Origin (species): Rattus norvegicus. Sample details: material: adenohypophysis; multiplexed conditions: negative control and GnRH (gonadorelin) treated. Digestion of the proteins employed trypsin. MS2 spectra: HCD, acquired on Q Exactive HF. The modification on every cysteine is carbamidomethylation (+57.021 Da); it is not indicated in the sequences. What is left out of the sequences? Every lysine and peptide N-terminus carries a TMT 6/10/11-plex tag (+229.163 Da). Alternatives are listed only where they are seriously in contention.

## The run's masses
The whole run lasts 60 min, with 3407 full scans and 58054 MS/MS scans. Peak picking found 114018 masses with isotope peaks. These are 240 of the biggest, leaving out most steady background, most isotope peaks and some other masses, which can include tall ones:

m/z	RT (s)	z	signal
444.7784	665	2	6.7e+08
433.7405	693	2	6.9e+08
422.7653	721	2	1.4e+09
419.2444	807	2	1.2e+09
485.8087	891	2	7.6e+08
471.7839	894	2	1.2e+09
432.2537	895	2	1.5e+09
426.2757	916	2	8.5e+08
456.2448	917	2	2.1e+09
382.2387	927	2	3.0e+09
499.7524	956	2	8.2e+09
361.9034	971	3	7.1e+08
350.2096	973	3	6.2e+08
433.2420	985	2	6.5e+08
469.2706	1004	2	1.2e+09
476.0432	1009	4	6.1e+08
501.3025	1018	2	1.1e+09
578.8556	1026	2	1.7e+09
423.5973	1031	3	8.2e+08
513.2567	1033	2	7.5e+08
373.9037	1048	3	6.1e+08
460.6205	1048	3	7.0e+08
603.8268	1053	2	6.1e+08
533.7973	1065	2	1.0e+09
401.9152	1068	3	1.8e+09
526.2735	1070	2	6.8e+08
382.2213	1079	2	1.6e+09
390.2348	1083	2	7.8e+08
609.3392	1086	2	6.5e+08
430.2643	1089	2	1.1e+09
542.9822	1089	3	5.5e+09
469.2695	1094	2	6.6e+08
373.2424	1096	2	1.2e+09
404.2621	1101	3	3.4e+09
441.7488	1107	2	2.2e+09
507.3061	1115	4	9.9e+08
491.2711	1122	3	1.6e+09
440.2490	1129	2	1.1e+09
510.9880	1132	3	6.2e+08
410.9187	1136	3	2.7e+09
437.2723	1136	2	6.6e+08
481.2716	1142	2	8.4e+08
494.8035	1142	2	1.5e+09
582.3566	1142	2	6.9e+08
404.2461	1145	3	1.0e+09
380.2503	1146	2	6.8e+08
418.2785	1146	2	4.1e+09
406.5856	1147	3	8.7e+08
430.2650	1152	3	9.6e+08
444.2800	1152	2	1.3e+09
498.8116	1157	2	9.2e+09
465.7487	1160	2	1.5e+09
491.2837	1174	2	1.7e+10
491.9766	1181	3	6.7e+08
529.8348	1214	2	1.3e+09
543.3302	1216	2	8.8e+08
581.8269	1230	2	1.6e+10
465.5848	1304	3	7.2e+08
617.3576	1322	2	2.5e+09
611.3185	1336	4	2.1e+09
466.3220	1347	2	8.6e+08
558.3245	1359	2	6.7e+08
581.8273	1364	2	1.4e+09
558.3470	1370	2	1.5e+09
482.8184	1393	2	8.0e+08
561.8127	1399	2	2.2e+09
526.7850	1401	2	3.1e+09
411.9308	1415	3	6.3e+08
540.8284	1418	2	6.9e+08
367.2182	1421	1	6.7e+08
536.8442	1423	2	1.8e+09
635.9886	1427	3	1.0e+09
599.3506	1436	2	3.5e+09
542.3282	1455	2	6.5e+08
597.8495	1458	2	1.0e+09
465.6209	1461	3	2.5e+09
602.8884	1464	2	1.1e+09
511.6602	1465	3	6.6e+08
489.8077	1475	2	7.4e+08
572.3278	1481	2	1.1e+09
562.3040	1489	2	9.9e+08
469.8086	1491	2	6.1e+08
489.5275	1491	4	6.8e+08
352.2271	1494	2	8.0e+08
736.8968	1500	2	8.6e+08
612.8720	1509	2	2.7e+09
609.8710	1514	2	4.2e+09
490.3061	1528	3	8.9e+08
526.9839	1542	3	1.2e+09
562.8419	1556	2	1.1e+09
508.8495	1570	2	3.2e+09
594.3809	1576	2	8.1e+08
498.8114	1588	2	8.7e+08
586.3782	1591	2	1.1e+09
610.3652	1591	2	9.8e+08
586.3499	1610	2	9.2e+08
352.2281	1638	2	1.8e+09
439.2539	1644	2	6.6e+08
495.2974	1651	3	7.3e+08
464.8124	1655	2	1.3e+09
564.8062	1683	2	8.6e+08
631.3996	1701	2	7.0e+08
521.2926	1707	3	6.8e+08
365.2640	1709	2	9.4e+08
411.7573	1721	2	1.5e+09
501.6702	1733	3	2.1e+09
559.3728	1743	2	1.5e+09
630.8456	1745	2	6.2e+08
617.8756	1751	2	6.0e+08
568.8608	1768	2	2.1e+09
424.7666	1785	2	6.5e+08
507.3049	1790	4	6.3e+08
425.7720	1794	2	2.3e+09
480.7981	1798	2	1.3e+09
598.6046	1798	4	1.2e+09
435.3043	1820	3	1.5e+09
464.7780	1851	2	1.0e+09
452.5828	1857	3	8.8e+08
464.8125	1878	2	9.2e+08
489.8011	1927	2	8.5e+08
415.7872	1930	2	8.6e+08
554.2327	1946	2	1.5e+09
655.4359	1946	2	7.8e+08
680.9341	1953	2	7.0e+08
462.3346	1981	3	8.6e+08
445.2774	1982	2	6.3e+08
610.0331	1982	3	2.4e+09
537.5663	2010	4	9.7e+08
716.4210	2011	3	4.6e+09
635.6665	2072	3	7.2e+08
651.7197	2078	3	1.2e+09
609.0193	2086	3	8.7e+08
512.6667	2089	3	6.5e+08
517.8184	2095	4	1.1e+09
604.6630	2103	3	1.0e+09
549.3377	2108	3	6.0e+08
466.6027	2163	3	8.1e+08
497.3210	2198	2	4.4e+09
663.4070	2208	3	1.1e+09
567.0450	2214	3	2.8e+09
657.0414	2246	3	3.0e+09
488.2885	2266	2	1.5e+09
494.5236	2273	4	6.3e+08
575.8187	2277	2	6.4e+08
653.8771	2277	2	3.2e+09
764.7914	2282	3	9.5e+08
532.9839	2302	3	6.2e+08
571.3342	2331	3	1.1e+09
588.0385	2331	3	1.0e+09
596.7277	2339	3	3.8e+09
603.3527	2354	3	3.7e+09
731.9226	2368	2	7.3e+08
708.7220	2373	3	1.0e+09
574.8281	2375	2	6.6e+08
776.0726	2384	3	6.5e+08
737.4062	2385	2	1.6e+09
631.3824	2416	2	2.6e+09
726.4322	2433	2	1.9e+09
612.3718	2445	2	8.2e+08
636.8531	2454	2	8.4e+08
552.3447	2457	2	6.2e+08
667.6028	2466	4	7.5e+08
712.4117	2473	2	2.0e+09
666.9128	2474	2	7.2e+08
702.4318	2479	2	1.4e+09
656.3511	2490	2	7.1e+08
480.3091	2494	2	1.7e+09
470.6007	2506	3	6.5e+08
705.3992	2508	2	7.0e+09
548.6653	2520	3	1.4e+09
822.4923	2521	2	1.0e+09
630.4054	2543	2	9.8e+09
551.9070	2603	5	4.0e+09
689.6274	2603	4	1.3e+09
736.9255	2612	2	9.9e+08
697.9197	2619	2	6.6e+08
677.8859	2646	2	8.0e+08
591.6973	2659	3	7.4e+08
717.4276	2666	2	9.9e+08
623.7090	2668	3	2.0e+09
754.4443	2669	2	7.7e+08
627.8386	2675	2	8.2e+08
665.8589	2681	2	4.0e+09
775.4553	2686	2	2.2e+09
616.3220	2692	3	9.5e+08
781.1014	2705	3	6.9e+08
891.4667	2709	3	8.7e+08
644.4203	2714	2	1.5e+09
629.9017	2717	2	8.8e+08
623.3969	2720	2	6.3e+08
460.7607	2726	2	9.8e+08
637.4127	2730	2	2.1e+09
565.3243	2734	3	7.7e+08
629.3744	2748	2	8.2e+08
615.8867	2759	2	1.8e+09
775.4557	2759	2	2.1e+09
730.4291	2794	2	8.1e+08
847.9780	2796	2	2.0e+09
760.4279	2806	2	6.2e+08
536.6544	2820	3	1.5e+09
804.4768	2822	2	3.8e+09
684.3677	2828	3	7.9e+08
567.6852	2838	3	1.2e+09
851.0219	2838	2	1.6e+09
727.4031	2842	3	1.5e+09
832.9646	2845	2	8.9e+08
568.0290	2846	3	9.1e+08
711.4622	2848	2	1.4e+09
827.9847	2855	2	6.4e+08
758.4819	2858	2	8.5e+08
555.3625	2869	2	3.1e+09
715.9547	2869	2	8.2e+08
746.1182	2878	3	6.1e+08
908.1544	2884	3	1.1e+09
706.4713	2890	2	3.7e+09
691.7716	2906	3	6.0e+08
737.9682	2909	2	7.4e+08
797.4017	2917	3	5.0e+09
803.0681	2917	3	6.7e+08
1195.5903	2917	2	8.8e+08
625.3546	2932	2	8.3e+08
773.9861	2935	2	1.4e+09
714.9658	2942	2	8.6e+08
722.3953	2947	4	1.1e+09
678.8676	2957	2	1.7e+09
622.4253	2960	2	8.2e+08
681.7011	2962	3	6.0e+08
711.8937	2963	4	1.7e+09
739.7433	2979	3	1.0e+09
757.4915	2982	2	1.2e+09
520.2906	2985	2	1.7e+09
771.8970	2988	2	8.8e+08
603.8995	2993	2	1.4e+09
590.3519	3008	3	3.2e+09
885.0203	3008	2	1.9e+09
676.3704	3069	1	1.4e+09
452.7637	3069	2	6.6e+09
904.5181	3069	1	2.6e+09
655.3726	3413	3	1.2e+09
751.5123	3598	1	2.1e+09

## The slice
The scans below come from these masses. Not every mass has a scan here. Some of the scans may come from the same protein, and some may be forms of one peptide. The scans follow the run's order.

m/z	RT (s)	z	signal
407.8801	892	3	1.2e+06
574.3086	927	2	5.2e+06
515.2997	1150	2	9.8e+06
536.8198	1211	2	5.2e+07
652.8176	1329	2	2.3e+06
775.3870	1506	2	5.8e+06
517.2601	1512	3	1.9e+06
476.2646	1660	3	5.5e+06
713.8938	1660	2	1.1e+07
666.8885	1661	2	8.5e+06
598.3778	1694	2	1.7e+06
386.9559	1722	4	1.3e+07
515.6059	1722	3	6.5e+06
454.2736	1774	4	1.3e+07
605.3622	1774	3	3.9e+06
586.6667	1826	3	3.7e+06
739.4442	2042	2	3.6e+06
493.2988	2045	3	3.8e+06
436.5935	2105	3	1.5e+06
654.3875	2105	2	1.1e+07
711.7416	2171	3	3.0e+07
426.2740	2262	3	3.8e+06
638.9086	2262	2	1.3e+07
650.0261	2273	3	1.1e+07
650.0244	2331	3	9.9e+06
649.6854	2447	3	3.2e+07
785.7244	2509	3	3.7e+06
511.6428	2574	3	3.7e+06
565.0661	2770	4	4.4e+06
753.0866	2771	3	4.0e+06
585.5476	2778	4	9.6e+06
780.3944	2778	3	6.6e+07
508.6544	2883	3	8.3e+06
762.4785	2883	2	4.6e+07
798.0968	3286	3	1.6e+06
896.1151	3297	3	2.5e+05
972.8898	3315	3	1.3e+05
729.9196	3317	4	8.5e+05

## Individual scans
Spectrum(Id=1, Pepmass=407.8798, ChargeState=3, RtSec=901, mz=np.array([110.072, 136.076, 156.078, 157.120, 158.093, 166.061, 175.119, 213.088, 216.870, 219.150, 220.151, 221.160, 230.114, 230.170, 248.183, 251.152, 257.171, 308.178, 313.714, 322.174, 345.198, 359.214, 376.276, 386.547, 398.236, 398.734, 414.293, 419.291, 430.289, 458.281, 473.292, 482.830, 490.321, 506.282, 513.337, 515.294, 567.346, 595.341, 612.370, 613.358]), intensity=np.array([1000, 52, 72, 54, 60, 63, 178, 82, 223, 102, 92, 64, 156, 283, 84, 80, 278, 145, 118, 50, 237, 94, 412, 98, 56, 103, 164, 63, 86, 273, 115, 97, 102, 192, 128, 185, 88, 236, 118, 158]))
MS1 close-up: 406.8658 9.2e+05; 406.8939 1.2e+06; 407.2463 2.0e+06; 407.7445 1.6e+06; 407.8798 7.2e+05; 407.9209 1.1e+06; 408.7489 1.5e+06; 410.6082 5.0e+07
Matched peaks:
mz,ion
110.072,immonium H
158.093,y1-NH3
175.119,y1
230.170,whole tag
322.174,b3²⁺
359.214,b1
386.547,prec-CH4SO³⁺
506.282,b2
515.294,y5-CH4SO
Peptide: EFHGM[+15.9949]ISR
Estimated probability: 95%
From: Chimaerin (Chn3, A0ABK0KWI1)

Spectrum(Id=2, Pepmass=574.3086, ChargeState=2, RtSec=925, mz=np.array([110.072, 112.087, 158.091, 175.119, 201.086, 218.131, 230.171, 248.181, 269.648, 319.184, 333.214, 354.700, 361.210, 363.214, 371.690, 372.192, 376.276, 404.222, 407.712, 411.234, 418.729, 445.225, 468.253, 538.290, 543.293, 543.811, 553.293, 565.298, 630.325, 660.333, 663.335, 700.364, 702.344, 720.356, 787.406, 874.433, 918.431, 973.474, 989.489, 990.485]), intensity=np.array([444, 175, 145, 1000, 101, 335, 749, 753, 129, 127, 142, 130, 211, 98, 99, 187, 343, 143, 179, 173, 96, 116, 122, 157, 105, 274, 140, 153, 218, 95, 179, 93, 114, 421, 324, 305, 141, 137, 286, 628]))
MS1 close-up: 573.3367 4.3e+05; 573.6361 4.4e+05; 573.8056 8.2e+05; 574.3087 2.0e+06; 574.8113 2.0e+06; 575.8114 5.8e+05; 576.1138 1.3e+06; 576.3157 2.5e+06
Matched peaks:
mz,ion
112.087,immonium R-NH3
158.091,y1-NH3
175.119,y1
230.171,whole tag
333.214,a1
361.210,b1
411.234,y4-NH3
468.253,y5-NH3
565.298,prec-H2O²⁺
663.335,b5
702.344,b6-H2O
720.356,b6
787.406,y9
874.433,b8
Peptide: MSSGAGPGVR
Estimated probability: 99%
From: HECT and RLD domain containing E3 ubiquitin protein ligase family member 1 (Herc1, A0A0G2JTT6)

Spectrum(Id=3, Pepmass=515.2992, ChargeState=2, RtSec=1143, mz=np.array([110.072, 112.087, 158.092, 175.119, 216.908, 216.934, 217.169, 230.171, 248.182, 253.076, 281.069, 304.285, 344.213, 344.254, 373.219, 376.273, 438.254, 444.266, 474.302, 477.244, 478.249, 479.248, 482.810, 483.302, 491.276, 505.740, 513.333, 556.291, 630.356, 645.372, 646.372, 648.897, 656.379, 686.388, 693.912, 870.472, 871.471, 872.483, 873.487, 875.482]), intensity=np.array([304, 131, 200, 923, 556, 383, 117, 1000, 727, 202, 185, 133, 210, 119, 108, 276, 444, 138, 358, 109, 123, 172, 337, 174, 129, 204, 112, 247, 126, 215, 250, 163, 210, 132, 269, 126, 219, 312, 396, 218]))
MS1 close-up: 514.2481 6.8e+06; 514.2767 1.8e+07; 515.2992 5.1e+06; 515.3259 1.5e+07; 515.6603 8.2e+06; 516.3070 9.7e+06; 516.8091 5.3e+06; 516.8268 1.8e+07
Matched peaks: no assignments
Peptide: unassigned

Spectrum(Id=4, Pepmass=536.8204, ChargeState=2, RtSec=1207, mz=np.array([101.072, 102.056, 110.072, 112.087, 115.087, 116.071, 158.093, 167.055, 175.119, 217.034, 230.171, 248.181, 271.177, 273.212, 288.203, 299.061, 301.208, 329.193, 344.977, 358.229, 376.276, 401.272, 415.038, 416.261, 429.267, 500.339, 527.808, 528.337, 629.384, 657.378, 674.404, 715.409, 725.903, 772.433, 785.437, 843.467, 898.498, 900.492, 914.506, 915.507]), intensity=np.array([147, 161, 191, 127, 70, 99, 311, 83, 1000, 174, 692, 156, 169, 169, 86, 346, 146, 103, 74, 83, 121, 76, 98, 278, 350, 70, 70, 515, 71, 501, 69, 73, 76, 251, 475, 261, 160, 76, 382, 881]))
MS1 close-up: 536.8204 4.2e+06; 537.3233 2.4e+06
Matched peaks:
mz,ion
101.072,immonium Q
102.056,immonium E
112.087,immonium R-NH3
158.093,y1-NH3
175.119,y1
230.171,whole tag
271.177,y2-NH3
273.212,a1
288.203,y2
301.208,b1
358.229,b2
401.272,a3
416.261,y3
429.267,b3
500.339,a4
528.337,b4
629.384,a5
657.378,b5
715.409,y6
772.433,y7
785.437,b6
Peptide: AGAVEQLR
Estimated probability: 99%
From: Signal recognition particle receptor subunit alpha (Srpra, Q3KRC3)

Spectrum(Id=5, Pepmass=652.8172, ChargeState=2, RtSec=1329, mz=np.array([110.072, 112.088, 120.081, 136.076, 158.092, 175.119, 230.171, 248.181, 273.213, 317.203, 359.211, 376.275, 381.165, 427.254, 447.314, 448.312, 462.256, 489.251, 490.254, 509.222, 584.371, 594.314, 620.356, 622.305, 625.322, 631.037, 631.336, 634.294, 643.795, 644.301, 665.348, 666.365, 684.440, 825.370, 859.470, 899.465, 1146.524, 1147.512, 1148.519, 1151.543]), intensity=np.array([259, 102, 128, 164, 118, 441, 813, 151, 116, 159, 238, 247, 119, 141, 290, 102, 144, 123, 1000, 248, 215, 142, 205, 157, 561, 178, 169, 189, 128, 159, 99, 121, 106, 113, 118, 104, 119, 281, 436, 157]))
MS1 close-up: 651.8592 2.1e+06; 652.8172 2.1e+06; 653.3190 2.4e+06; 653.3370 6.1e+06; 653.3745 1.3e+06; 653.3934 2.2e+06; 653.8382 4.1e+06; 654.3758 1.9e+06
Matched peaks:
mz,ion
112.088,immonium R-NH3
120.081,immonium F
136.076,immonium Y
158.092,y1-NH3
175.119,y1
230.171,whole tag
317.203,b1
644.301,prec-NH3²⁺
665.348,b4
825.370,b5
Peptide: SANYCFASR
Estimated probability: 99%
From: Poly [ADP-ribose] polymerase (Parp2, A0ABK0L6J2)

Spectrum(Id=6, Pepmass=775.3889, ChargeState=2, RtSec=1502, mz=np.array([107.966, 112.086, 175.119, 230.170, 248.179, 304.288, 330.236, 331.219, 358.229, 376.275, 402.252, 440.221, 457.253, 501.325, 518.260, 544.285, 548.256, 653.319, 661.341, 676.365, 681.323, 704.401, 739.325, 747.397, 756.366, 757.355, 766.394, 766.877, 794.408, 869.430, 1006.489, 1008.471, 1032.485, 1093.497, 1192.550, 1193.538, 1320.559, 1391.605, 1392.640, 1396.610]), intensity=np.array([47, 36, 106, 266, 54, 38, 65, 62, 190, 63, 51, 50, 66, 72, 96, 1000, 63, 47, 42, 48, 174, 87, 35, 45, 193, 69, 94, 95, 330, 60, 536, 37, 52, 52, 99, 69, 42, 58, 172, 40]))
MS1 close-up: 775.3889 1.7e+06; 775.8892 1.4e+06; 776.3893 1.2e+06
Matched peaks:
mz,ion
112.086,immonium R-NH3
175.119,y1
230.170,whole tag
330.236,a1
358.229,b1
457.253,y4
518.260,b2
544.285,y5
681.323,b3
756.366,y7
766.877,prec-NH3²⁺
794.408,b4
1006.489,b6
1192.550,y10
Peptide: QCYLPDSPQGR
Estimated probability: 99%
From: E3 ubiquitin-protein ligase (Dtx2, A6J094)

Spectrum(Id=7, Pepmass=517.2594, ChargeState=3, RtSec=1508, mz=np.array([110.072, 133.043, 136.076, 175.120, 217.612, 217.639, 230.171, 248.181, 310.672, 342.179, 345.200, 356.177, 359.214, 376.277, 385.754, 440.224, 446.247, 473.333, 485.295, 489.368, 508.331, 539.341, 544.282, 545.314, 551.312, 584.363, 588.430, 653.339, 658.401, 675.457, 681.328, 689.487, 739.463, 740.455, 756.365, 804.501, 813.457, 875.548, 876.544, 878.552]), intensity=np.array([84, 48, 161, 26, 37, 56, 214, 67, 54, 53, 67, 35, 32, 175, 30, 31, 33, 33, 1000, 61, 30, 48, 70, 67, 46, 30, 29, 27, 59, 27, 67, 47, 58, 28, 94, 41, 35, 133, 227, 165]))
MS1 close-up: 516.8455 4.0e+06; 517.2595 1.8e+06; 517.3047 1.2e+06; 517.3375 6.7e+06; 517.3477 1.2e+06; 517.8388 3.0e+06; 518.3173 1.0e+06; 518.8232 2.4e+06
Same neutral mass as scan 6, in a different charge state and at about the same time. Shared peaks include scan 6's b3, y1, y5 and y7.
Matched peaks:
mz,ion
133.043,immonium C(cam)
136.076,immonium Y
175.120,y1
230.171,whole tag
440.224,y4-NH3
544.282,y5
653.339,a3
681.328,b3
756.365,y7
Peptide: QCYLPDSPQGR
Estimated probability: 90%
From: E3 ubiquitin-protein ligase (Dtx2, A6J094)

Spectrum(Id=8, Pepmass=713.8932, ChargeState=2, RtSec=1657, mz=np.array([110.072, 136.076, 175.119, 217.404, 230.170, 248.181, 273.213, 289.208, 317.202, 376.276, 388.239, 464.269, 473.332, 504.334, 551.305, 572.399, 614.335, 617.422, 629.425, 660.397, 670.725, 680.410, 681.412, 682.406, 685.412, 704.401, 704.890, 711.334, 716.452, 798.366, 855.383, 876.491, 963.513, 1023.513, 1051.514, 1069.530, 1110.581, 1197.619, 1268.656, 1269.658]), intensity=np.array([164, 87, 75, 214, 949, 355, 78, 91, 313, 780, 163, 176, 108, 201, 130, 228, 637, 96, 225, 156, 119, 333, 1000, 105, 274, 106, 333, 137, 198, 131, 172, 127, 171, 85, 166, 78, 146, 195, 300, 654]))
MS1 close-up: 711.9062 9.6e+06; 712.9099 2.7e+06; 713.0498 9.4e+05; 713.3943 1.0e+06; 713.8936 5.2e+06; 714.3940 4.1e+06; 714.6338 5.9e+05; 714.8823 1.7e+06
Matched peaks:
mz,ion
230.170,whole tag
289.208,a1
317.202,b1
376.276,y1
464.269,b2
551.305,b3
572.399,y3
629.425,y4
704.890,prec-H2O²⁺
711.334,b4
716.452,y5
798.366,b5
855.383,b6
876.491,y6
963.513,y7
1023.513,a8
1051.514,b8
1110.581,y8
Peptide: SFSCSGPVK
Estimated probability: 99%
From: Uncharacterized protein RGD1307907_predicted (Tmem87b, A6HQ39)

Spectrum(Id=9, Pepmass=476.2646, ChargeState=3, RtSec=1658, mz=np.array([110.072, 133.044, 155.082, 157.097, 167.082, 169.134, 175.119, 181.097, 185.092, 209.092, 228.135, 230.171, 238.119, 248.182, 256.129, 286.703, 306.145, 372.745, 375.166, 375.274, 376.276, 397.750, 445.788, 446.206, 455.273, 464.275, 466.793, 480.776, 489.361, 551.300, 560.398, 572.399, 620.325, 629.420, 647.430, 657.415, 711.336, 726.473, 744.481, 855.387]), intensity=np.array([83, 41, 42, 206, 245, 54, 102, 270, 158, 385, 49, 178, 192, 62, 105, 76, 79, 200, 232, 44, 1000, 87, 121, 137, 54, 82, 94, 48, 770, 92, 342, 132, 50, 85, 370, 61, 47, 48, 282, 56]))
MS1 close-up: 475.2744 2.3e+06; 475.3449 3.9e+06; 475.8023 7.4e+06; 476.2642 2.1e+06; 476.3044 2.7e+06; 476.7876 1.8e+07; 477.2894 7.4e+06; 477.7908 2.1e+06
Same neutral mass as scan 8, at another charge and at about the same time. Shared peaks include that scan's b2, b3, b4, b6, y1, y3 and y4.
Matched peaks:
mz,ion
133.044,immonium C(cam)
230.171,whole tag
286.703,y3²⁺
376.276,y1
464.275,b2
551.300,b3
572.399,y3
629.420,y4
711.336,b4
855.387,b6
Peptide: SFSCSGPVK
Estimated probability: 99%
From: Uncharacterized protein RGD1307907_predicted (Tmem87b, A6HQ39)

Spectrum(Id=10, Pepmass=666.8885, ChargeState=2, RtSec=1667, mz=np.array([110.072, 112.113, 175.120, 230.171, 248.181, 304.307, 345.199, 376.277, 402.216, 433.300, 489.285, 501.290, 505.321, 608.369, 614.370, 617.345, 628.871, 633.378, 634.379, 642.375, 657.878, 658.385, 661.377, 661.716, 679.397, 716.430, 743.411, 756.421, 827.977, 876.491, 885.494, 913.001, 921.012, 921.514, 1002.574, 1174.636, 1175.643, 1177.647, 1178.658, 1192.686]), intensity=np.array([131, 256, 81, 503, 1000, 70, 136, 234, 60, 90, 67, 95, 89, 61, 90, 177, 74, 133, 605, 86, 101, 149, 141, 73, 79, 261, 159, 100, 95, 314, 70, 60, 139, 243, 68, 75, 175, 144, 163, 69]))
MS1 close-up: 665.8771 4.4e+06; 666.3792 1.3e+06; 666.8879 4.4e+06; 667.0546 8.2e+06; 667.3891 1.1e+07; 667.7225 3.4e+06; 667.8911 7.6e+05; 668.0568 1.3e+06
Matched peaks:
mz,ion
230.171,whole tag
376.277,y1
433.300,y2
489.285,b3
617.345,b4
657.878,prec-H2O²⁺
658.385,prec-NH3²⁺
716.430,y4
1002.574,y7
Peptide: TGTQPWGK
Estimated probability: 99%
From: E3 ubiquitin-protein ligase (Dtx2, A6J094)

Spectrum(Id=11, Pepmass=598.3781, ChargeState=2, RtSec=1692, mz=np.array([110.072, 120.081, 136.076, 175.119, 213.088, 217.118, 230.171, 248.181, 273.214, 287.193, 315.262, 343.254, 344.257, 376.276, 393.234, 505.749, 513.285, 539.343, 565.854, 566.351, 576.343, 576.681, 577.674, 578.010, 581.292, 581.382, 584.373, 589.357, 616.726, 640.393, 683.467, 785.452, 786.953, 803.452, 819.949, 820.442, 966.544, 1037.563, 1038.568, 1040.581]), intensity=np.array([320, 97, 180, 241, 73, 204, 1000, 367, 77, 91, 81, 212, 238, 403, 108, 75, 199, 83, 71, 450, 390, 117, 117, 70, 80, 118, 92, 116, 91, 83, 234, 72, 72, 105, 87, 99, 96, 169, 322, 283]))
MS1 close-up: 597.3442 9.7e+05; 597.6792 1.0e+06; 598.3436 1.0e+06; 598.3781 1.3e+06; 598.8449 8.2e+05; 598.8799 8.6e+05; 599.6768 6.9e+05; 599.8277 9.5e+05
Matched peaks:
mz,ion
230.171,whole tag
287.193,b1
376.276,y1
513.285,b3
683.467,y4
Peptide: GPEPPLK
Estimated probability: 65%
Runners-up: PGELPPK 20%; another sequence or form 15%
From: Similar to MARVEL (Membrane-associating) domain containing 3 isoform a (Predicted), isoform CRA_a (Marveld3, A6IZ39), if the peptide is right

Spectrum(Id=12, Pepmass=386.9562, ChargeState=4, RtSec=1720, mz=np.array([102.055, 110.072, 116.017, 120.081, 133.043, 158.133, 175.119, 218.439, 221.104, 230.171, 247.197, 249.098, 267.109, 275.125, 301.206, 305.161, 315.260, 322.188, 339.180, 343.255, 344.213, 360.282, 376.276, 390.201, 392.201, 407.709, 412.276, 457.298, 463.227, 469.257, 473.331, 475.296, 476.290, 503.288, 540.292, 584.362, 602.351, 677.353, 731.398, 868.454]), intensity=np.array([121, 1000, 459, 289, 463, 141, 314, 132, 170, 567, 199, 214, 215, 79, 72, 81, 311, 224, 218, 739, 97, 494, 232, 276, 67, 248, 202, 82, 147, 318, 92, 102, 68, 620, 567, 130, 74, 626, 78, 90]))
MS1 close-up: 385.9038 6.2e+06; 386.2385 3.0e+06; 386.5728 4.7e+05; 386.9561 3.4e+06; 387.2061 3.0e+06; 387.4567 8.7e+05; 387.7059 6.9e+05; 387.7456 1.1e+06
Matched peaks:
mz,ion
102.055,immonium E
110.072,immonium H
120.081,immonium F
133.043,immonium C(cam)
175.119,y1
230.171,whole tag
249.098,int(EH-H2O)
267.109,int(EH)
275.125,int(HH)
305.161,y2-NH3
315.260,a1
322.188,y2
339.180,y5²⁺
343.255,b1
407.709,y6²⁺
463.227,y7-H2O²⁺
469.257,y3
475.296,a2
503.288,b2
540.292,y4
602.351,b3
677.353,y5
731.398,b4
868.454,b5
Peptide: ICVEHHAFFR
Estimated probability: 99%
From: FERM, ARHGEF and pleckstrin domain-containing protein 1 (Farp1, F1LYQ8)

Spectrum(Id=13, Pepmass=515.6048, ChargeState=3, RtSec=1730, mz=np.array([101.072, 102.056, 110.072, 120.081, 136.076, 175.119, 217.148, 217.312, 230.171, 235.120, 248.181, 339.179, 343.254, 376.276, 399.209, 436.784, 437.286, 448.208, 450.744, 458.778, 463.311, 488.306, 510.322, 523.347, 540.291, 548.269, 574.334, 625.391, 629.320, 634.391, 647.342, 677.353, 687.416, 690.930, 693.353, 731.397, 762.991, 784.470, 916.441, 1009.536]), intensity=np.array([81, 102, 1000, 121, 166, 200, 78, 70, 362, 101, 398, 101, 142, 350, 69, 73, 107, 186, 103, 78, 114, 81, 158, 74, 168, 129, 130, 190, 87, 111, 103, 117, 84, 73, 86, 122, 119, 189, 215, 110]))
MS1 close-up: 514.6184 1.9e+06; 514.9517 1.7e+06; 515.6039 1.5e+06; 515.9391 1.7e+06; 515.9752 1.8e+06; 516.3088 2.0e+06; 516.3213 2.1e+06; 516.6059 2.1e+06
The same neutral mass as scan 12, at another charge and at about the same time. The peaks in common include scan 12's b1, b4, y1, y4, y5 and y5²⁺.
Matched peaks:
mz,ion
102.056,immonium E
110.072,immonium H
120.081,immonium F
175.119,y1
230.171,whole tag
339.179,y5²⁺
343.254,b1
540.291,y4
677.353,y5
731.397,b4
Peptide: ICVEHHAFFR
Estimated probability: 99%
From: FERM, ARHGEF and pleckstrin domain-containing protein 1 (Farp1, F1LYQ8)
Likely also present: LPANHPLLTGQR (3+, m/z 515.98): y5 574.334, b4 625.391, y6 687.416, y7 784.470

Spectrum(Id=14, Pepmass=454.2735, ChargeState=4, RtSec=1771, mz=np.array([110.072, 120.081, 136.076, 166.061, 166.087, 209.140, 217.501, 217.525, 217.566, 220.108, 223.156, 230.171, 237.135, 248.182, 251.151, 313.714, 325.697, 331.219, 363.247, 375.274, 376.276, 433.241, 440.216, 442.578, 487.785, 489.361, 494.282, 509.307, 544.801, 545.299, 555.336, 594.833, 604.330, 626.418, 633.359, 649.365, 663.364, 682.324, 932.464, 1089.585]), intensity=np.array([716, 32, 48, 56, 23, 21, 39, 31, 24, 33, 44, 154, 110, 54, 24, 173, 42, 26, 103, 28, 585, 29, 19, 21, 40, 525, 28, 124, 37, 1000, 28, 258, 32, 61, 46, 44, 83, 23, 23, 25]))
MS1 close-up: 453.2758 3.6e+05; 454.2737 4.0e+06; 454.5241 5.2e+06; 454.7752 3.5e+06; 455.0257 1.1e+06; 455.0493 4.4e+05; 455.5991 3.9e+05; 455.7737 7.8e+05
Matched peaks:
mz,ion
110.072,immonium H
136.076,immonium Y
209.140,int(VH-CO)
223.156,int(HI-CO)
230.171,whole tag
237.135,int(VH)
251.151,int(HI)
313.714,y3²⁺
325.697,b3²⁺
331.219,b1
363.247,y4²⁺
376.276,y1
440.216,int(PLND)
442.578,b9³⁺
487.785,b6²⁺
489.361,y2
494.282,b2
545.299,b7²⁺
594.833,b8²⁺
626.418,y3
633.359,b3-NH3
663.364,b9²⁺
1089.585,b7
Peptide: TYRPLNDVHIK
Estimated probability: 99%
From: Peptidyl-prolyl cis-trans isomerase-like 3 (Ppil3, Q812D3)

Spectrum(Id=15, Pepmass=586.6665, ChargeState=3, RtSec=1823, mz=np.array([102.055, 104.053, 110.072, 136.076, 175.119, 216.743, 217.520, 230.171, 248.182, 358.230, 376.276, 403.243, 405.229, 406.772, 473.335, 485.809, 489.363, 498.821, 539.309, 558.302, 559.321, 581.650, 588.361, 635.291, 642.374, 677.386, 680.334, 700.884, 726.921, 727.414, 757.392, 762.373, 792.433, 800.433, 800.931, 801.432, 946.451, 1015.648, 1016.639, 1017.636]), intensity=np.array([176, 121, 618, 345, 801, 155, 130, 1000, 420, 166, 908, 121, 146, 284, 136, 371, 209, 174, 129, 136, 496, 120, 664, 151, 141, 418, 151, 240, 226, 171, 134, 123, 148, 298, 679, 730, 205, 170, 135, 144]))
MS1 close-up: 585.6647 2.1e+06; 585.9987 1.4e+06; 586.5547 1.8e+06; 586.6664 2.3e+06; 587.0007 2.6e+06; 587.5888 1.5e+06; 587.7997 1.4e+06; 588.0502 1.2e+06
Matched peaks:
mz,ion
102.055,immonium E
104.053,immonium M
175.119,y1
230.171,whole tag
358.230,b2
405.229,y3
406.772,b4²⁺
498.821,b6²⁺
677.386,b9²⁺
700.884,y10²⁺
726.921,b10²⁺
762.373,y6
792.433,b11²⁺
946.451,y8
Peptide: GAPKPSPMEVMR
Estimated probability: 99%
From: Putative monooxygenase p33MONOX (P33monox, Q5U2R6)

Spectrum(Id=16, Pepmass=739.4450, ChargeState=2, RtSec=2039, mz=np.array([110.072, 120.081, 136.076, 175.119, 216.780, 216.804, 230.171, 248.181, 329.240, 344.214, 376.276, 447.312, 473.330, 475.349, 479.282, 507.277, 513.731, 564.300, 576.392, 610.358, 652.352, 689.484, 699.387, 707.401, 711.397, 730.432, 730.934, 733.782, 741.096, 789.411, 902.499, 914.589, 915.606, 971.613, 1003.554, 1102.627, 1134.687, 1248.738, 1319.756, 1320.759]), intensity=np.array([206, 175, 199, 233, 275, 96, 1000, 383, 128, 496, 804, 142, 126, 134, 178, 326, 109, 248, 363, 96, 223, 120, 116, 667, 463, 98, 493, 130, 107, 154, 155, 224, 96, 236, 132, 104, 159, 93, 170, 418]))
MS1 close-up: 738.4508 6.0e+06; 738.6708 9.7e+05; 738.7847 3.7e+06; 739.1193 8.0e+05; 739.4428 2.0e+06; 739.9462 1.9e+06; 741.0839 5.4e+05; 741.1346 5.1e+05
Matched peaks:
mz,ion
136.076,immonium Y
230.171,whole tag
344.214,b1
376.276,y1
475.349,y2
479.282,a2
507.277,b2
564.300,b3
576.392,y3
689.484,y4
730.432,prec-H2O²⁺
730.934,prec-NH3²⁺
789.411,b5
902.499,b6
914.589,y6
971.613,y7
1003.554,b7
1102.627,b8
1134.687,y8
Peptide: NYGPQITVK
Estimated probability: 99%
From: HECT and RLD domain containing E3 ubiquitin protein ligase family member 1 (Herc1, A0A0G2JTT6)

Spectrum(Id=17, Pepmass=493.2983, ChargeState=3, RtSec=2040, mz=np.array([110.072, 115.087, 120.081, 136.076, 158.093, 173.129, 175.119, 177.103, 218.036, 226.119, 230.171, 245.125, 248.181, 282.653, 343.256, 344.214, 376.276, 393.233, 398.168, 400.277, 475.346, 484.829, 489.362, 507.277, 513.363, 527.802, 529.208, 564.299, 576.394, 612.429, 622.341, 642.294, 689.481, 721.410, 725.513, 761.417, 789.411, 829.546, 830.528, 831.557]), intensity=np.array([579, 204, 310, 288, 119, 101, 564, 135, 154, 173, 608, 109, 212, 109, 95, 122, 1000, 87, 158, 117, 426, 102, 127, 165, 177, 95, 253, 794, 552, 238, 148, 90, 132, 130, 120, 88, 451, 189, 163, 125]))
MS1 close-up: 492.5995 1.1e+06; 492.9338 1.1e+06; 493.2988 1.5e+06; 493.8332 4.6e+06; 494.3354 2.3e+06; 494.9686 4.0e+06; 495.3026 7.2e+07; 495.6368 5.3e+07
Same neutral mass as scan 16, at another charge and at about the same time. Shared peaks include scan 16's b1, b2, b3, b5, y1, y2, y3 and y4.
Matched peaks:
mz,ion
136.076,immonium Y
226.119,int(PQ)
230.171,whole tag
344.214,b1
376.276,y1
475.346,y2
507.277,b2
564.299,b3
576.394,y3
689.481,y4
761.417,a5
789.411,b5
Peptide: NYGPQITVK
Estimated probability: 99%
From: HECT and RLD domain containing E3 ubiquitin protein ligase family member 1 (Herc1, A0A0G2JTT6)

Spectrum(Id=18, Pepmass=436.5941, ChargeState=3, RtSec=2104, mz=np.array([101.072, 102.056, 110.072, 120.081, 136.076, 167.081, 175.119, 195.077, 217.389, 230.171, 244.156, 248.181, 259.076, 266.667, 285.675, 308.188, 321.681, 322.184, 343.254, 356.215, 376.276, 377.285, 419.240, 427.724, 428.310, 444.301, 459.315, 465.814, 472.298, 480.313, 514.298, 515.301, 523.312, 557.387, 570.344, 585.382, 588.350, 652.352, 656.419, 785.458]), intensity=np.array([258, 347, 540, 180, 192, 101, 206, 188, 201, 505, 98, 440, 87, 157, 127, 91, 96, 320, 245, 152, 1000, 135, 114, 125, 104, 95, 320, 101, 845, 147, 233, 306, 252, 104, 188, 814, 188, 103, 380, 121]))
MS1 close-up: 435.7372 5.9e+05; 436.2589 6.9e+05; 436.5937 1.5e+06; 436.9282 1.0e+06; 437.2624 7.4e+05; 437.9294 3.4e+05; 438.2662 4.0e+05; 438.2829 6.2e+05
Matched peaks:
mz,ion
102.056,immonium E
230.171,whole tag
343.254,b1
376.276,y1
444.301,a2
459.315,y2-CH4SO
472.298,b2
523.312,y2
557.387,a3
585.382,b3
652.352,y3
656.419,b4
785.458,b5
Peptide: LELAEM[+15.9949]K
Estimated probability: 99%
From: RCG31143 (Mycbp, A6IS38)

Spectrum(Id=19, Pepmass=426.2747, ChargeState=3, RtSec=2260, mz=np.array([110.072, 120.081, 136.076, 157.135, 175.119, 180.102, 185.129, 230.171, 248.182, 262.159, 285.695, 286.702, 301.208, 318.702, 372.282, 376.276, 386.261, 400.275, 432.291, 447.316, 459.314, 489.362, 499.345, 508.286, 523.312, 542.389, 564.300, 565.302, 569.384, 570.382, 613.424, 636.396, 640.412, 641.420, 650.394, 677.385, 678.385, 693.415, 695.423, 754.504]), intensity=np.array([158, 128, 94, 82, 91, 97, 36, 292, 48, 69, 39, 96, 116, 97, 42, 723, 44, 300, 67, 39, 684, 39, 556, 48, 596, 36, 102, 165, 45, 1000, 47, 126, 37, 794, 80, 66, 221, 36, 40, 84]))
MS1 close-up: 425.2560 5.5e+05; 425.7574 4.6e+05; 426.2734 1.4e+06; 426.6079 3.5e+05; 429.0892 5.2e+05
Matched peaks:
mz,ion
157.135,int(AL-CO)
185.129,int(AL)
230.171,whole tag
262.159,y2²⁺
286.702,y3-CH4SO²⁺
301.208,b1
318.702,y3²⁺
372.282,a2
376.276,y1
400.275,b2
459.314,y2-CH4SO
499.345,b3
523.312,y2
542.389,a4
570.382,b4
613.424,a5
636.396,y3
641.420,b5
754.504,b6
Peptide: AVVAALM[+15.9949]K
Estimated probability: 99%
From: Signal recognition particle receptor subunit alpha (Srpra, Q3KRC3)

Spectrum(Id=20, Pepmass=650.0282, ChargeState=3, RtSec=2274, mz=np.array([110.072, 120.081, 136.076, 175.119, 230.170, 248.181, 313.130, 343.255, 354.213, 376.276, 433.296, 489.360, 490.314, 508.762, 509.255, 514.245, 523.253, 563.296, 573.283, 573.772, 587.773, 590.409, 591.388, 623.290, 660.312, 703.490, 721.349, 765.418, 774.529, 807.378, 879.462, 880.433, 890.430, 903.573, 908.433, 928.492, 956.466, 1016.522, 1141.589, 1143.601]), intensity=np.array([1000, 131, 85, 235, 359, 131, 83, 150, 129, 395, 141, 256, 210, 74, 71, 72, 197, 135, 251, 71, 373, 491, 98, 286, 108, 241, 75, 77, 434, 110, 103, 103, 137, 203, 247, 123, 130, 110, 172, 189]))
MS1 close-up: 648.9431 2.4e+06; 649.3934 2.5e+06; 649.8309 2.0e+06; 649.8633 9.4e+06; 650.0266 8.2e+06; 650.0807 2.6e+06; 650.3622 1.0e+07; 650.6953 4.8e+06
Matched peaks:
mz,ion
110.072,immonium H
120.081,immonium F
230.170,whole tag
376.276,y1
489.360,y2
514.245,b8-H2O²⁺
523.253,b8²⁺
573.283,b4
587.773,b9²⁺
590.409,y3
623.290,b10²⁺
660.312,b5
703.490,y4
721.349,b12-H2O²⁺
774.529,y5
807.378,b6
880.433,a7
890.430,b7-H2O
903.573,y6
908.433,b7
Peptide: GGNN[+0.9840]SFTHEALTLK
Estimated probability: 60%
Runners-up: GGN[+0.9840]NSFTHEALTLK 30%
From: Signal recognition particle receptor subunit alpha (Srpra, Q3KRC3)

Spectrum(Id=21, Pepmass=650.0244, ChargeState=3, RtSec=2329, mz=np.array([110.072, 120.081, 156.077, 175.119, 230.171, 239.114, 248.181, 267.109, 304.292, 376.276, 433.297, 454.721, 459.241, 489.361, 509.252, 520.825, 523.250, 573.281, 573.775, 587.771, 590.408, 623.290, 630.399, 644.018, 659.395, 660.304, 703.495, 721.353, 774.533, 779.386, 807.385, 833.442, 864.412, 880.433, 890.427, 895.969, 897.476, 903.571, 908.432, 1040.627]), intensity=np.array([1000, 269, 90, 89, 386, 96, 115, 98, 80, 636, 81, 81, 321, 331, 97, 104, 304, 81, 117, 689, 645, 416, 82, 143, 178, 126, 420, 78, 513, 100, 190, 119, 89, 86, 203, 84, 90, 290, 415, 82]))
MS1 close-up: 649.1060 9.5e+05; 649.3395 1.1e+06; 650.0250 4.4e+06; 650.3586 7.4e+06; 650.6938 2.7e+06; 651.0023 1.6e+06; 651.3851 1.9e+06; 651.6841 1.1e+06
Matched peaks:
mz,ion
110.072,immonium H
120.081,immonium F
230.171,whole tag
239.114,int(TH)
267.109,int(HE)
376.276,y1
459.241,b3
489.361,y2
520.825,y7²⁺
523.250,b8²⁺
573.281,b4
587.771,b9²⁺
590.408,y3
623.290,b10²⁺
644.018,prec-H2O³⁺
703.495,y4
721.353,b12-H2O²⁺
774.533,y5
779.386,a6
807.385,b6
880.433,a7
890.427,b7-H2O
903.571,y6
908.432,b7
1040.627,y7
Peptide: GGN[+0.9840]NSFTHEALTLK
Estimated probability: 95%
From: Signal recognition particle receptor subunit alpha (Srpra, Q3KRC3)

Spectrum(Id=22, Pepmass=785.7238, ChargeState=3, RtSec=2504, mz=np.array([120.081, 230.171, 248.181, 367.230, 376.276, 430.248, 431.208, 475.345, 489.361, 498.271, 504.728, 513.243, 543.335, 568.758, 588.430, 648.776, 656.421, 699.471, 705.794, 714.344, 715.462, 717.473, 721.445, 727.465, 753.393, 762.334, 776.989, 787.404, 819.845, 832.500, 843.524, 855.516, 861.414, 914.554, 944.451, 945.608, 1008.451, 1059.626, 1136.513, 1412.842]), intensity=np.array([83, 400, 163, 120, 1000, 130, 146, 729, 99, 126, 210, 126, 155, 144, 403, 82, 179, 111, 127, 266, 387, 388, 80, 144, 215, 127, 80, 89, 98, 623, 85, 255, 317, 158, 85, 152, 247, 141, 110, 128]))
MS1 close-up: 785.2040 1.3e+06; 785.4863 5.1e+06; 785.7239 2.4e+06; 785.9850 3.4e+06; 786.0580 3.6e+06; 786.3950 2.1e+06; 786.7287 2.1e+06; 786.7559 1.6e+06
Matched peaks:
mz,ion
120.081,immonium F
230.171,whole tag
367.230,b1
376.276,y1
431.208,b5²⁺
475.345,y2
498.271,b2
504.728,b6²⁺
568.758,b7²⁺
588.430,y3
648.776,b8²⁺
705.794,b9²⁺
714.344,b4
717.473,y4
762.334,b10²⁺
819.845,b11²⁺
832.500,y5
861.414,b5
944.451,b6-CH4SO
1008.451,b6
1059.626,y7
1136.513,b7
Peptide: HMSEFM[+15.9949]QCNLDELVK
Estimated probability: 99%
From: Proteasome subunit alpha type-1 (Psma1, P18420)
Likely also present: AELIAQPELK (2+, m/z 785.49): b2 430.248, y2 489.361, b3 543.335, b4 656.421, y4 715.462, b6 855.516, y6 914.554

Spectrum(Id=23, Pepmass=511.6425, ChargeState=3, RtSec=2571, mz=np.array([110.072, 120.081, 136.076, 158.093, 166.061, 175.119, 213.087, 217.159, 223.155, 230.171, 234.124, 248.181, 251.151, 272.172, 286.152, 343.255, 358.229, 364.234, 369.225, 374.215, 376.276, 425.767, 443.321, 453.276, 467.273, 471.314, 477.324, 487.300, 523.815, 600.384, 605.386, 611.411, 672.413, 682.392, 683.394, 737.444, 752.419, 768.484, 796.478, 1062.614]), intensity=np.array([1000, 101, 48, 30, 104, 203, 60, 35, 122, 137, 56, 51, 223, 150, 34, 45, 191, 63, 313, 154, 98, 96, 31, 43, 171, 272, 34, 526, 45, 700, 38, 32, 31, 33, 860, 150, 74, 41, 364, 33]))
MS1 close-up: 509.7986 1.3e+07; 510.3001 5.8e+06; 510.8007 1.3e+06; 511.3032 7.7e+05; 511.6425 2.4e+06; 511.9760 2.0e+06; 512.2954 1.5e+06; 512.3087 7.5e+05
Matched peaks:
mz,ion
110.072,immonium H
158.093,y1-NH3
175.119,y1
213.087,int(PD)
223.155,int(IH-CO)
230.171,whole tag
251.151,int(IH)
286.152,y2-NH3
358.229,b1
364.234,int(IHL)
369.225,y6²⁺
374.215,y3
425.767,y7²⁺
443.321,a2
467.273,b6²⁺
471.314,b2
487.300,y4
523.815,b7²⁺
600.384,y5
683.394,b4
737.444,y6
768.484,a5
796.478,b5
1062.614,y9
Peptide: QLPDIHLLAQR
Estimated probability: 99%
From: Prostaglandin G/H synthase 1 (Ptgs1, Q63921)

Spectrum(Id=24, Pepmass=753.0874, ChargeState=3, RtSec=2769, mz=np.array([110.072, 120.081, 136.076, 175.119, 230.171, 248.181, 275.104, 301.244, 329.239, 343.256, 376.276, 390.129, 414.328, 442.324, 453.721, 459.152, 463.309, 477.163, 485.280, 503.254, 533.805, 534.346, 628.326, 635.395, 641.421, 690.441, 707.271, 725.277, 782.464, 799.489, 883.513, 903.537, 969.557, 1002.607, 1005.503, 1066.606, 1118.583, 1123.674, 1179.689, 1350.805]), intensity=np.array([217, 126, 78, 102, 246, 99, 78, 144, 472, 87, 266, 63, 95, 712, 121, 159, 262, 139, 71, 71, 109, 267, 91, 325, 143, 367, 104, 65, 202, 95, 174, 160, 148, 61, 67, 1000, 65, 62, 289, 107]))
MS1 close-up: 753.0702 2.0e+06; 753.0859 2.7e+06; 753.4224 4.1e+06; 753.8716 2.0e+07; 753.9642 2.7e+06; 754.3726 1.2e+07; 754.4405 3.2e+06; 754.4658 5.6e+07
Matched peaks:
mz,ion
110.072,immonium H
120.081,immonium F
136.076,immonium Y
230.171,whole tag
376.276,y1
453.721,b5²⁺
503.254,b6²⁺
628.326,b8²⁺
903.537,y6
1002.607,y7
1005.503,b6
1118.583,b7
Peptide: NFDYHVLHVAEDVIK
Estimated probability: 90%
From: Prostaglandin G/H synthase 1 (Ptgs1, Q63921)

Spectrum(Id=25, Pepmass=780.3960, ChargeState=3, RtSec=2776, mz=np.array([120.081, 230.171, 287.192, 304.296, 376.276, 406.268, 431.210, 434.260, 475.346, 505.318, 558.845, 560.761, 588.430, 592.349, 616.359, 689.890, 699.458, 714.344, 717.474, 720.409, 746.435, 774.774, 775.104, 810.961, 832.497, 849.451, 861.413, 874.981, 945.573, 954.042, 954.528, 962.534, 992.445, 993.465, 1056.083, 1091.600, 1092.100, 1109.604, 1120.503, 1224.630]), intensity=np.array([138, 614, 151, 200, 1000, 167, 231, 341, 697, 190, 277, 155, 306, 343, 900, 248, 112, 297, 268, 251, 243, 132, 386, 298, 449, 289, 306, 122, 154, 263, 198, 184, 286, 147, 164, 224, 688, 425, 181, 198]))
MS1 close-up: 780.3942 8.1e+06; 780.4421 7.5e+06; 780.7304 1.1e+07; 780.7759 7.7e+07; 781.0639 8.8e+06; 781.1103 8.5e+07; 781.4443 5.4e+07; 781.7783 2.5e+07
Against scan 22, the neutral mass is about 15.98 Da lighter. Shared peaks include that scan's b4, b5, b5²⁺, y1, y2, y3, y4 and y5. Shifted by that mass, divided by the ion's charge: scan 22's b7²⁺ to 560.761.
Matched peaks:
mz,ion
120.081,immonium F
230.171,whole tag
376.276,y1
431.210,b5²⁺
475.346,y2
560.761,b7²⁺
588.430,y3
699.458,y4-H2O
714.344,b4
717.474,y4
832.497,y5
861.413,b5
945.573,y6
992.445,b6
1120.503,b7
Peptide: HMSEFMQCNLDELVK
Estimated probability: 99%
From: Proteasome subunit alpha type-1 (Psma1, P18420)
Likely also present: GFPIKDDFLEQSEK (3+, m/z 780.78): b2 434.260, y2 505.318, y3 592.349, y4 720.409, y5 849.451, y6 962.534, y7 1109.604, y8 1224.630

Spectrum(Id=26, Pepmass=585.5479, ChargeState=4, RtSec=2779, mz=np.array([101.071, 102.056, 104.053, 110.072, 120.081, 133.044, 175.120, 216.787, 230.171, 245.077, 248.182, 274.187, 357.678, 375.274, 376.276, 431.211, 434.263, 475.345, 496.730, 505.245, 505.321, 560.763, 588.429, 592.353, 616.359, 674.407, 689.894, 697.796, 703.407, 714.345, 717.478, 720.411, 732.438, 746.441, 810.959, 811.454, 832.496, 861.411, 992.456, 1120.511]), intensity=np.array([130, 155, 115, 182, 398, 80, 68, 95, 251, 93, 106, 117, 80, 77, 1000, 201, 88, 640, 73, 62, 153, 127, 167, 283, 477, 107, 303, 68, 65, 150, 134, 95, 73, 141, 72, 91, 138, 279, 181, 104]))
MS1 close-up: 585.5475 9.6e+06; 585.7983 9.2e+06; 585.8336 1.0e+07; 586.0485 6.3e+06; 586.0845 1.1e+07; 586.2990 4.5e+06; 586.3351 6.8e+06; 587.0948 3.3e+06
The same neutral mass as scan 25, at another charge and at about the same time. Shared peaks include scan 25's b6, b7, b7²⁺, y1, y2, y3, y4 and y5.
Matched peaks:
mz,ion
101.071,immonium Q
102.056,immonium E
104.053,immonium M
110.072,immonium H
120.081,immonium F
133.044,immonium C(cam)
230.171,whole tag
245.077,int(DE)
357.678,b4²⁺
376.276,y1
431.211,b5²⁺
475.345,y2
496.730,b6²⁺
560.763,b7²⁺
588.429,y3
697.796,b9²⁺
714.345,b4
717.478,y4
832.496,y5
861.411,b5
992.456,b6
1120.511,b7
Peptide: HMSEFMQCNLDELVK
Estimated probability: 99%
From: Proteasome subunit alpha type-1 (Psma1, P18420)

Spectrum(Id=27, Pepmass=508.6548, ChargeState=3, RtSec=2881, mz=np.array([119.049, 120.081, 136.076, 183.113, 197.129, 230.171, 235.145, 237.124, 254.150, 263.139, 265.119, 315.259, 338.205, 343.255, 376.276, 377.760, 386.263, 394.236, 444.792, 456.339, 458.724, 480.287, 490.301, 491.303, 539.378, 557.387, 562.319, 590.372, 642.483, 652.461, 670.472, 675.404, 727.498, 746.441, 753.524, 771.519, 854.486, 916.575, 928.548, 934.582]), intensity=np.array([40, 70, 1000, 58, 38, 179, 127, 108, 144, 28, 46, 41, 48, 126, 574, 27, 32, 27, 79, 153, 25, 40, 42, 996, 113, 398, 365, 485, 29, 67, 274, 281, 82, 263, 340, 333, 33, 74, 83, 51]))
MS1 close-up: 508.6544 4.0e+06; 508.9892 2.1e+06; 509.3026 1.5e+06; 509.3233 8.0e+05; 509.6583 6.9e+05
Matched peaks:
mz,ion
136.076,immonium Y
230.171,whole tag
235.145,int(YV-CO)
237.124,int(TY-CO)
263.139,int(YV)
265.119,int(TY)
315.259,a1
343.255,b1
376.276,y1
456.339,b2
491.303,y2
539.378,b3-H2O
557.387,b3
590.372,y3
652.461,b4-H2O
670.472,b4
771.519,b5
854.486,y5
916.575,b6-H2O
934.582,b6
Peptide: ILTLTYVDK
Estimated probability: 99%
From: Signal recognition particle receptor subunit alpha (Srpra, Q3KRC3)

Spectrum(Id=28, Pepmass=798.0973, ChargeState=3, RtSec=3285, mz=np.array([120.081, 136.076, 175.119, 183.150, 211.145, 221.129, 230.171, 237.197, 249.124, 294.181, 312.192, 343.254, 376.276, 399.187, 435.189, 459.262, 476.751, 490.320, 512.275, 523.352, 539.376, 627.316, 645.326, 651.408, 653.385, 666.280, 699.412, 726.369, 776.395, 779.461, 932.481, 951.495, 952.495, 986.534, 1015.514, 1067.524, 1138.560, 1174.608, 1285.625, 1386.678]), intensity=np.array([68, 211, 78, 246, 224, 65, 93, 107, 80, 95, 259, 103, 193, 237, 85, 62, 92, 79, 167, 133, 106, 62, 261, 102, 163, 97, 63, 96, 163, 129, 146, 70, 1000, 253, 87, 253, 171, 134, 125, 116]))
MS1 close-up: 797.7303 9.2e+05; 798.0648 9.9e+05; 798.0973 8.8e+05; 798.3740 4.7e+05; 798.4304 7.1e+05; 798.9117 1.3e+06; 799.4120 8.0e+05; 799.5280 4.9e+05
Matched peaks:
mz,ion
120.081,immonium F
136.076,immonium Y
230.171,whole tag
343.254,b1
376.276,y1
523.352,y2
651.408,y3
779.461,y4
932.481,b6
1174.608,b8
Peptide: ITTEEEIEYYIQQFK
Estimated probability: 99%
From: Bifunctional epoxide hydrolase 2 (Ephx2, P80299)

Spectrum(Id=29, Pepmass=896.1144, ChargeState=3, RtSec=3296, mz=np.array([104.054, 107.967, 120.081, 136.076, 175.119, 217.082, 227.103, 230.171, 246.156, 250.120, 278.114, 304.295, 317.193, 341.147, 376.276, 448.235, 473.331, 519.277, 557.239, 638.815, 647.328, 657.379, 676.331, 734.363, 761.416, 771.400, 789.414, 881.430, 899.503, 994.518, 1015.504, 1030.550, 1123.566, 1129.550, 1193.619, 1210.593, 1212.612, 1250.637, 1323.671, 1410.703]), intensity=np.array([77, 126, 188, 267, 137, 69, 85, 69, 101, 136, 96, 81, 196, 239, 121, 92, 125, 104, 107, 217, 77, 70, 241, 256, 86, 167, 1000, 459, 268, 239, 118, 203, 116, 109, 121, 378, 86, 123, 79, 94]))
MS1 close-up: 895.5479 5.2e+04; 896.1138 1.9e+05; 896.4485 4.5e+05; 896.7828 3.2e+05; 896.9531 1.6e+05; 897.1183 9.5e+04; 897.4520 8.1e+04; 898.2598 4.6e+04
Matched peaks:
mz,ion
104.054,immonium M
120.081,immonium F
175.119,y1
217.082,int(SE)
227.103,int(PE)
230.171,whole tag
246.156,y2
317.193,y3
341.147,int(PEN)
448.235,y4
519.277,y5
647.328,y6
676.331,b5
734.363,y7
761.416,a6
771.400,b6-H2O
789.414,b6
881.430,y8
994.518,y9
1015.504,b8
1123.566,y10
1129.550,b9
1210.593,y11
1323.671,y12
1410.703,y13
Peptide: ACGASLPENFSISEIFSQAMAAR
Estimated probability: 99%
From: Bifunctional epoxide hydrolase 2 (Ephx2, P80299)

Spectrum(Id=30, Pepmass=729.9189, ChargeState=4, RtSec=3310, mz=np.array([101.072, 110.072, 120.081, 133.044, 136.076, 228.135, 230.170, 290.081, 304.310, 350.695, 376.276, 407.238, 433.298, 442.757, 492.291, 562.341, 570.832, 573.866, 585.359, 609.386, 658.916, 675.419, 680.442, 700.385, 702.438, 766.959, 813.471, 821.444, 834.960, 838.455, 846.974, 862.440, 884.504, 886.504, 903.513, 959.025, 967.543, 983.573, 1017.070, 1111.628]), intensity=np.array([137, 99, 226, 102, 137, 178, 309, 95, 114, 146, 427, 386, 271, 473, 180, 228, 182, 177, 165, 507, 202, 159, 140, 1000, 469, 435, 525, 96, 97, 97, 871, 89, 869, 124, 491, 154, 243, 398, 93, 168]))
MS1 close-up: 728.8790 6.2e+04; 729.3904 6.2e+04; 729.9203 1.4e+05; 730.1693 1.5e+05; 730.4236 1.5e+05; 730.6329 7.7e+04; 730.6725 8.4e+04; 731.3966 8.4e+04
Matched peaks:
mz,ion
101.072,immonium Q
133.044,immonium C(cam)
228.135,int(VQ)
230.170,whole tag
290.081,int(CE)
376.276,y1
433.298,y2
562.341,y3
573.866,y6²⁺
585.359,b4
609.386,y7²⁺
658.916,y8²⁺
675.419,y4
700.385,b5
702.438,y9²⁺
766.959,y10²⁺
813.471,b6
838.455,y11-NH3²⁺
846.974,y11²⁺
884.504,b7
903.513,y12²⁺
959.025,y13-NH3²⁺
967.543,y13²⁺
983.573,b8
1017.070,y14²⁺
1111.628,b9
Peptide: NVAADIAVQLCESVANKLEGK
Estimated probability: 99%
From: Signal recognition particle receptor subunit alpha (Srpra, Q3KRC3)

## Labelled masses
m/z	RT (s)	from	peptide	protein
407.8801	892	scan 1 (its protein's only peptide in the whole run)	EFHGM[+15.9949]ISR	Chn3 (rests on one peptide)
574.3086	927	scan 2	MSSGAGPGVR	Herc1
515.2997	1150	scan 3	unknown	-
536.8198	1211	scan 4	AGAVEQLR	Srpra
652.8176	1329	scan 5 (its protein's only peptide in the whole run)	SANYCFASR	Parp2 (rests on one peptide)
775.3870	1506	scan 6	QCYLPDSPQGR	Dtx2
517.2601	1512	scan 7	QCYLPDSPQGR	Dtx2
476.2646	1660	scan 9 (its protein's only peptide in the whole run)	SFSCSGPVK	Tmem87b (rests on one peptide)
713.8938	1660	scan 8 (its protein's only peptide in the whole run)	SFSCSGPVK	Tmem87b (rests on one peptide)
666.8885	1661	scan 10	TGTQPWGK	Dtx2
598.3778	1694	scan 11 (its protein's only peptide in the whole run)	GPEPPLK (uncertain)	Marveld3, if the peptide is right (rests on one peptide)
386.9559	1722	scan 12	ICVEHHAFFR	Farp1
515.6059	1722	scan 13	ICVEHHAFFR	Farp1
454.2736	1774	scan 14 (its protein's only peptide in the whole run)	TYRPLNDVHIK	Ppil3 (rests on one peptide)
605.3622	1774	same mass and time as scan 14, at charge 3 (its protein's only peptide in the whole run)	TYRPLNDVHIK	Ppil3 (rests on one peptide)
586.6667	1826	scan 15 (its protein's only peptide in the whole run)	GAPKPSPMEVMR	P33monox (rests on one peptide)
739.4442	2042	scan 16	NYGPQITVK	Herc1
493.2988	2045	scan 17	NYGPQITVK	Herc1
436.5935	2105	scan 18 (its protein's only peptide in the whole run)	LELAEM[+15.9949]K	Mycbp (rests on one peptide)
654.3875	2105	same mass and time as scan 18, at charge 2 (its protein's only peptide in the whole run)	LELAEM[+15.9949]K	Mycbp (rests on one peptide)
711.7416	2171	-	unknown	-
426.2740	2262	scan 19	AVVAALM[+15.9949]K	Srpra
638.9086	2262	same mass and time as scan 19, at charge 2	AVVAALM[+15.9949]K	Srpra
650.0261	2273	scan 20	GGNN[+0.9840]SFTHEALTLK (site uncertain)	Srpra
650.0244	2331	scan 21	GGN[+0.9840]NSFTHEALTLK	Srpra
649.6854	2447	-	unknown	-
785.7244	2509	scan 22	HMSEFM[+15.9949]QCNLDELVK	Psma1
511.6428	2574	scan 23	QLPDIHLLAQR	Ptgs1
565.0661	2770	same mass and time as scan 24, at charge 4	NFDYHVLHVAEDVIK	Ptgs1
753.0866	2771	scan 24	NFDYHVLHVAEDVIK	Ptgs1
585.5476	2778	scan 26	HMSEFMQCNLDELVK	Psma1
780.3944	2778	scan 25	HMSEFMQCNLDELVK	Psma1
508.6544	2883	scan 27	ILTLTYVDK	Srpra
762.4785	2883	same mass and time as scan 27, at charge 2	ILTLTYVDK	Srpra
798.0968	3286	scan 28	ITTEEEIEYYIQQFK	Ephx2
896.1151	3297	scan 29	ACGASLPENFSISEIFSQAMAAR	Ephx2
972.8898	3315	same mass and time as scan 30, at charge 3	NVAADIAVQLCESVANKLEGK	Srpra
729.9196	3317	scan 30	NVAADIAVQLCESVANKLEGK	Srpra

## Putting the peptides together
- Scans 2, 16 and 17: 2 peptides of HECT and RLD domain containing E3 ubiquitin protein ligase family member 1 (Herc1, A0A0G2JTT6). These scans cover residues 1404-1413 and 4477-4485 of its 4869 residues.
- Scans 4, 19, 20, 21, 27 and 30: 5 peptides of Signal recognition particle receptor subunit alpha (Srpra, Q3KRC3). These scans cover residues 42-55, 73-81, 351-371, 457-464 and 628-635 of its 636 residues.
- Scans 6, 7 and 10: 2 peptides of E3 ubiquitin-protein ligase (Dtx2, A6J094). These scans cover residues 477-484 and 533-543 of its 619 residues.
- Scans 23 and 24: 2 peptides of Prostaglandin G/H synthase 1 (Ptgs1, Q63921). These scans cover residues 172-182 and 441-455 of its 602 residues.
- Scans 28 and 29: 2 peptides of Bifunctional epoxide hydrolase 2 (Ephx2, P80299). These scans cover residues 77-99 and 440-454 of its 554 residues.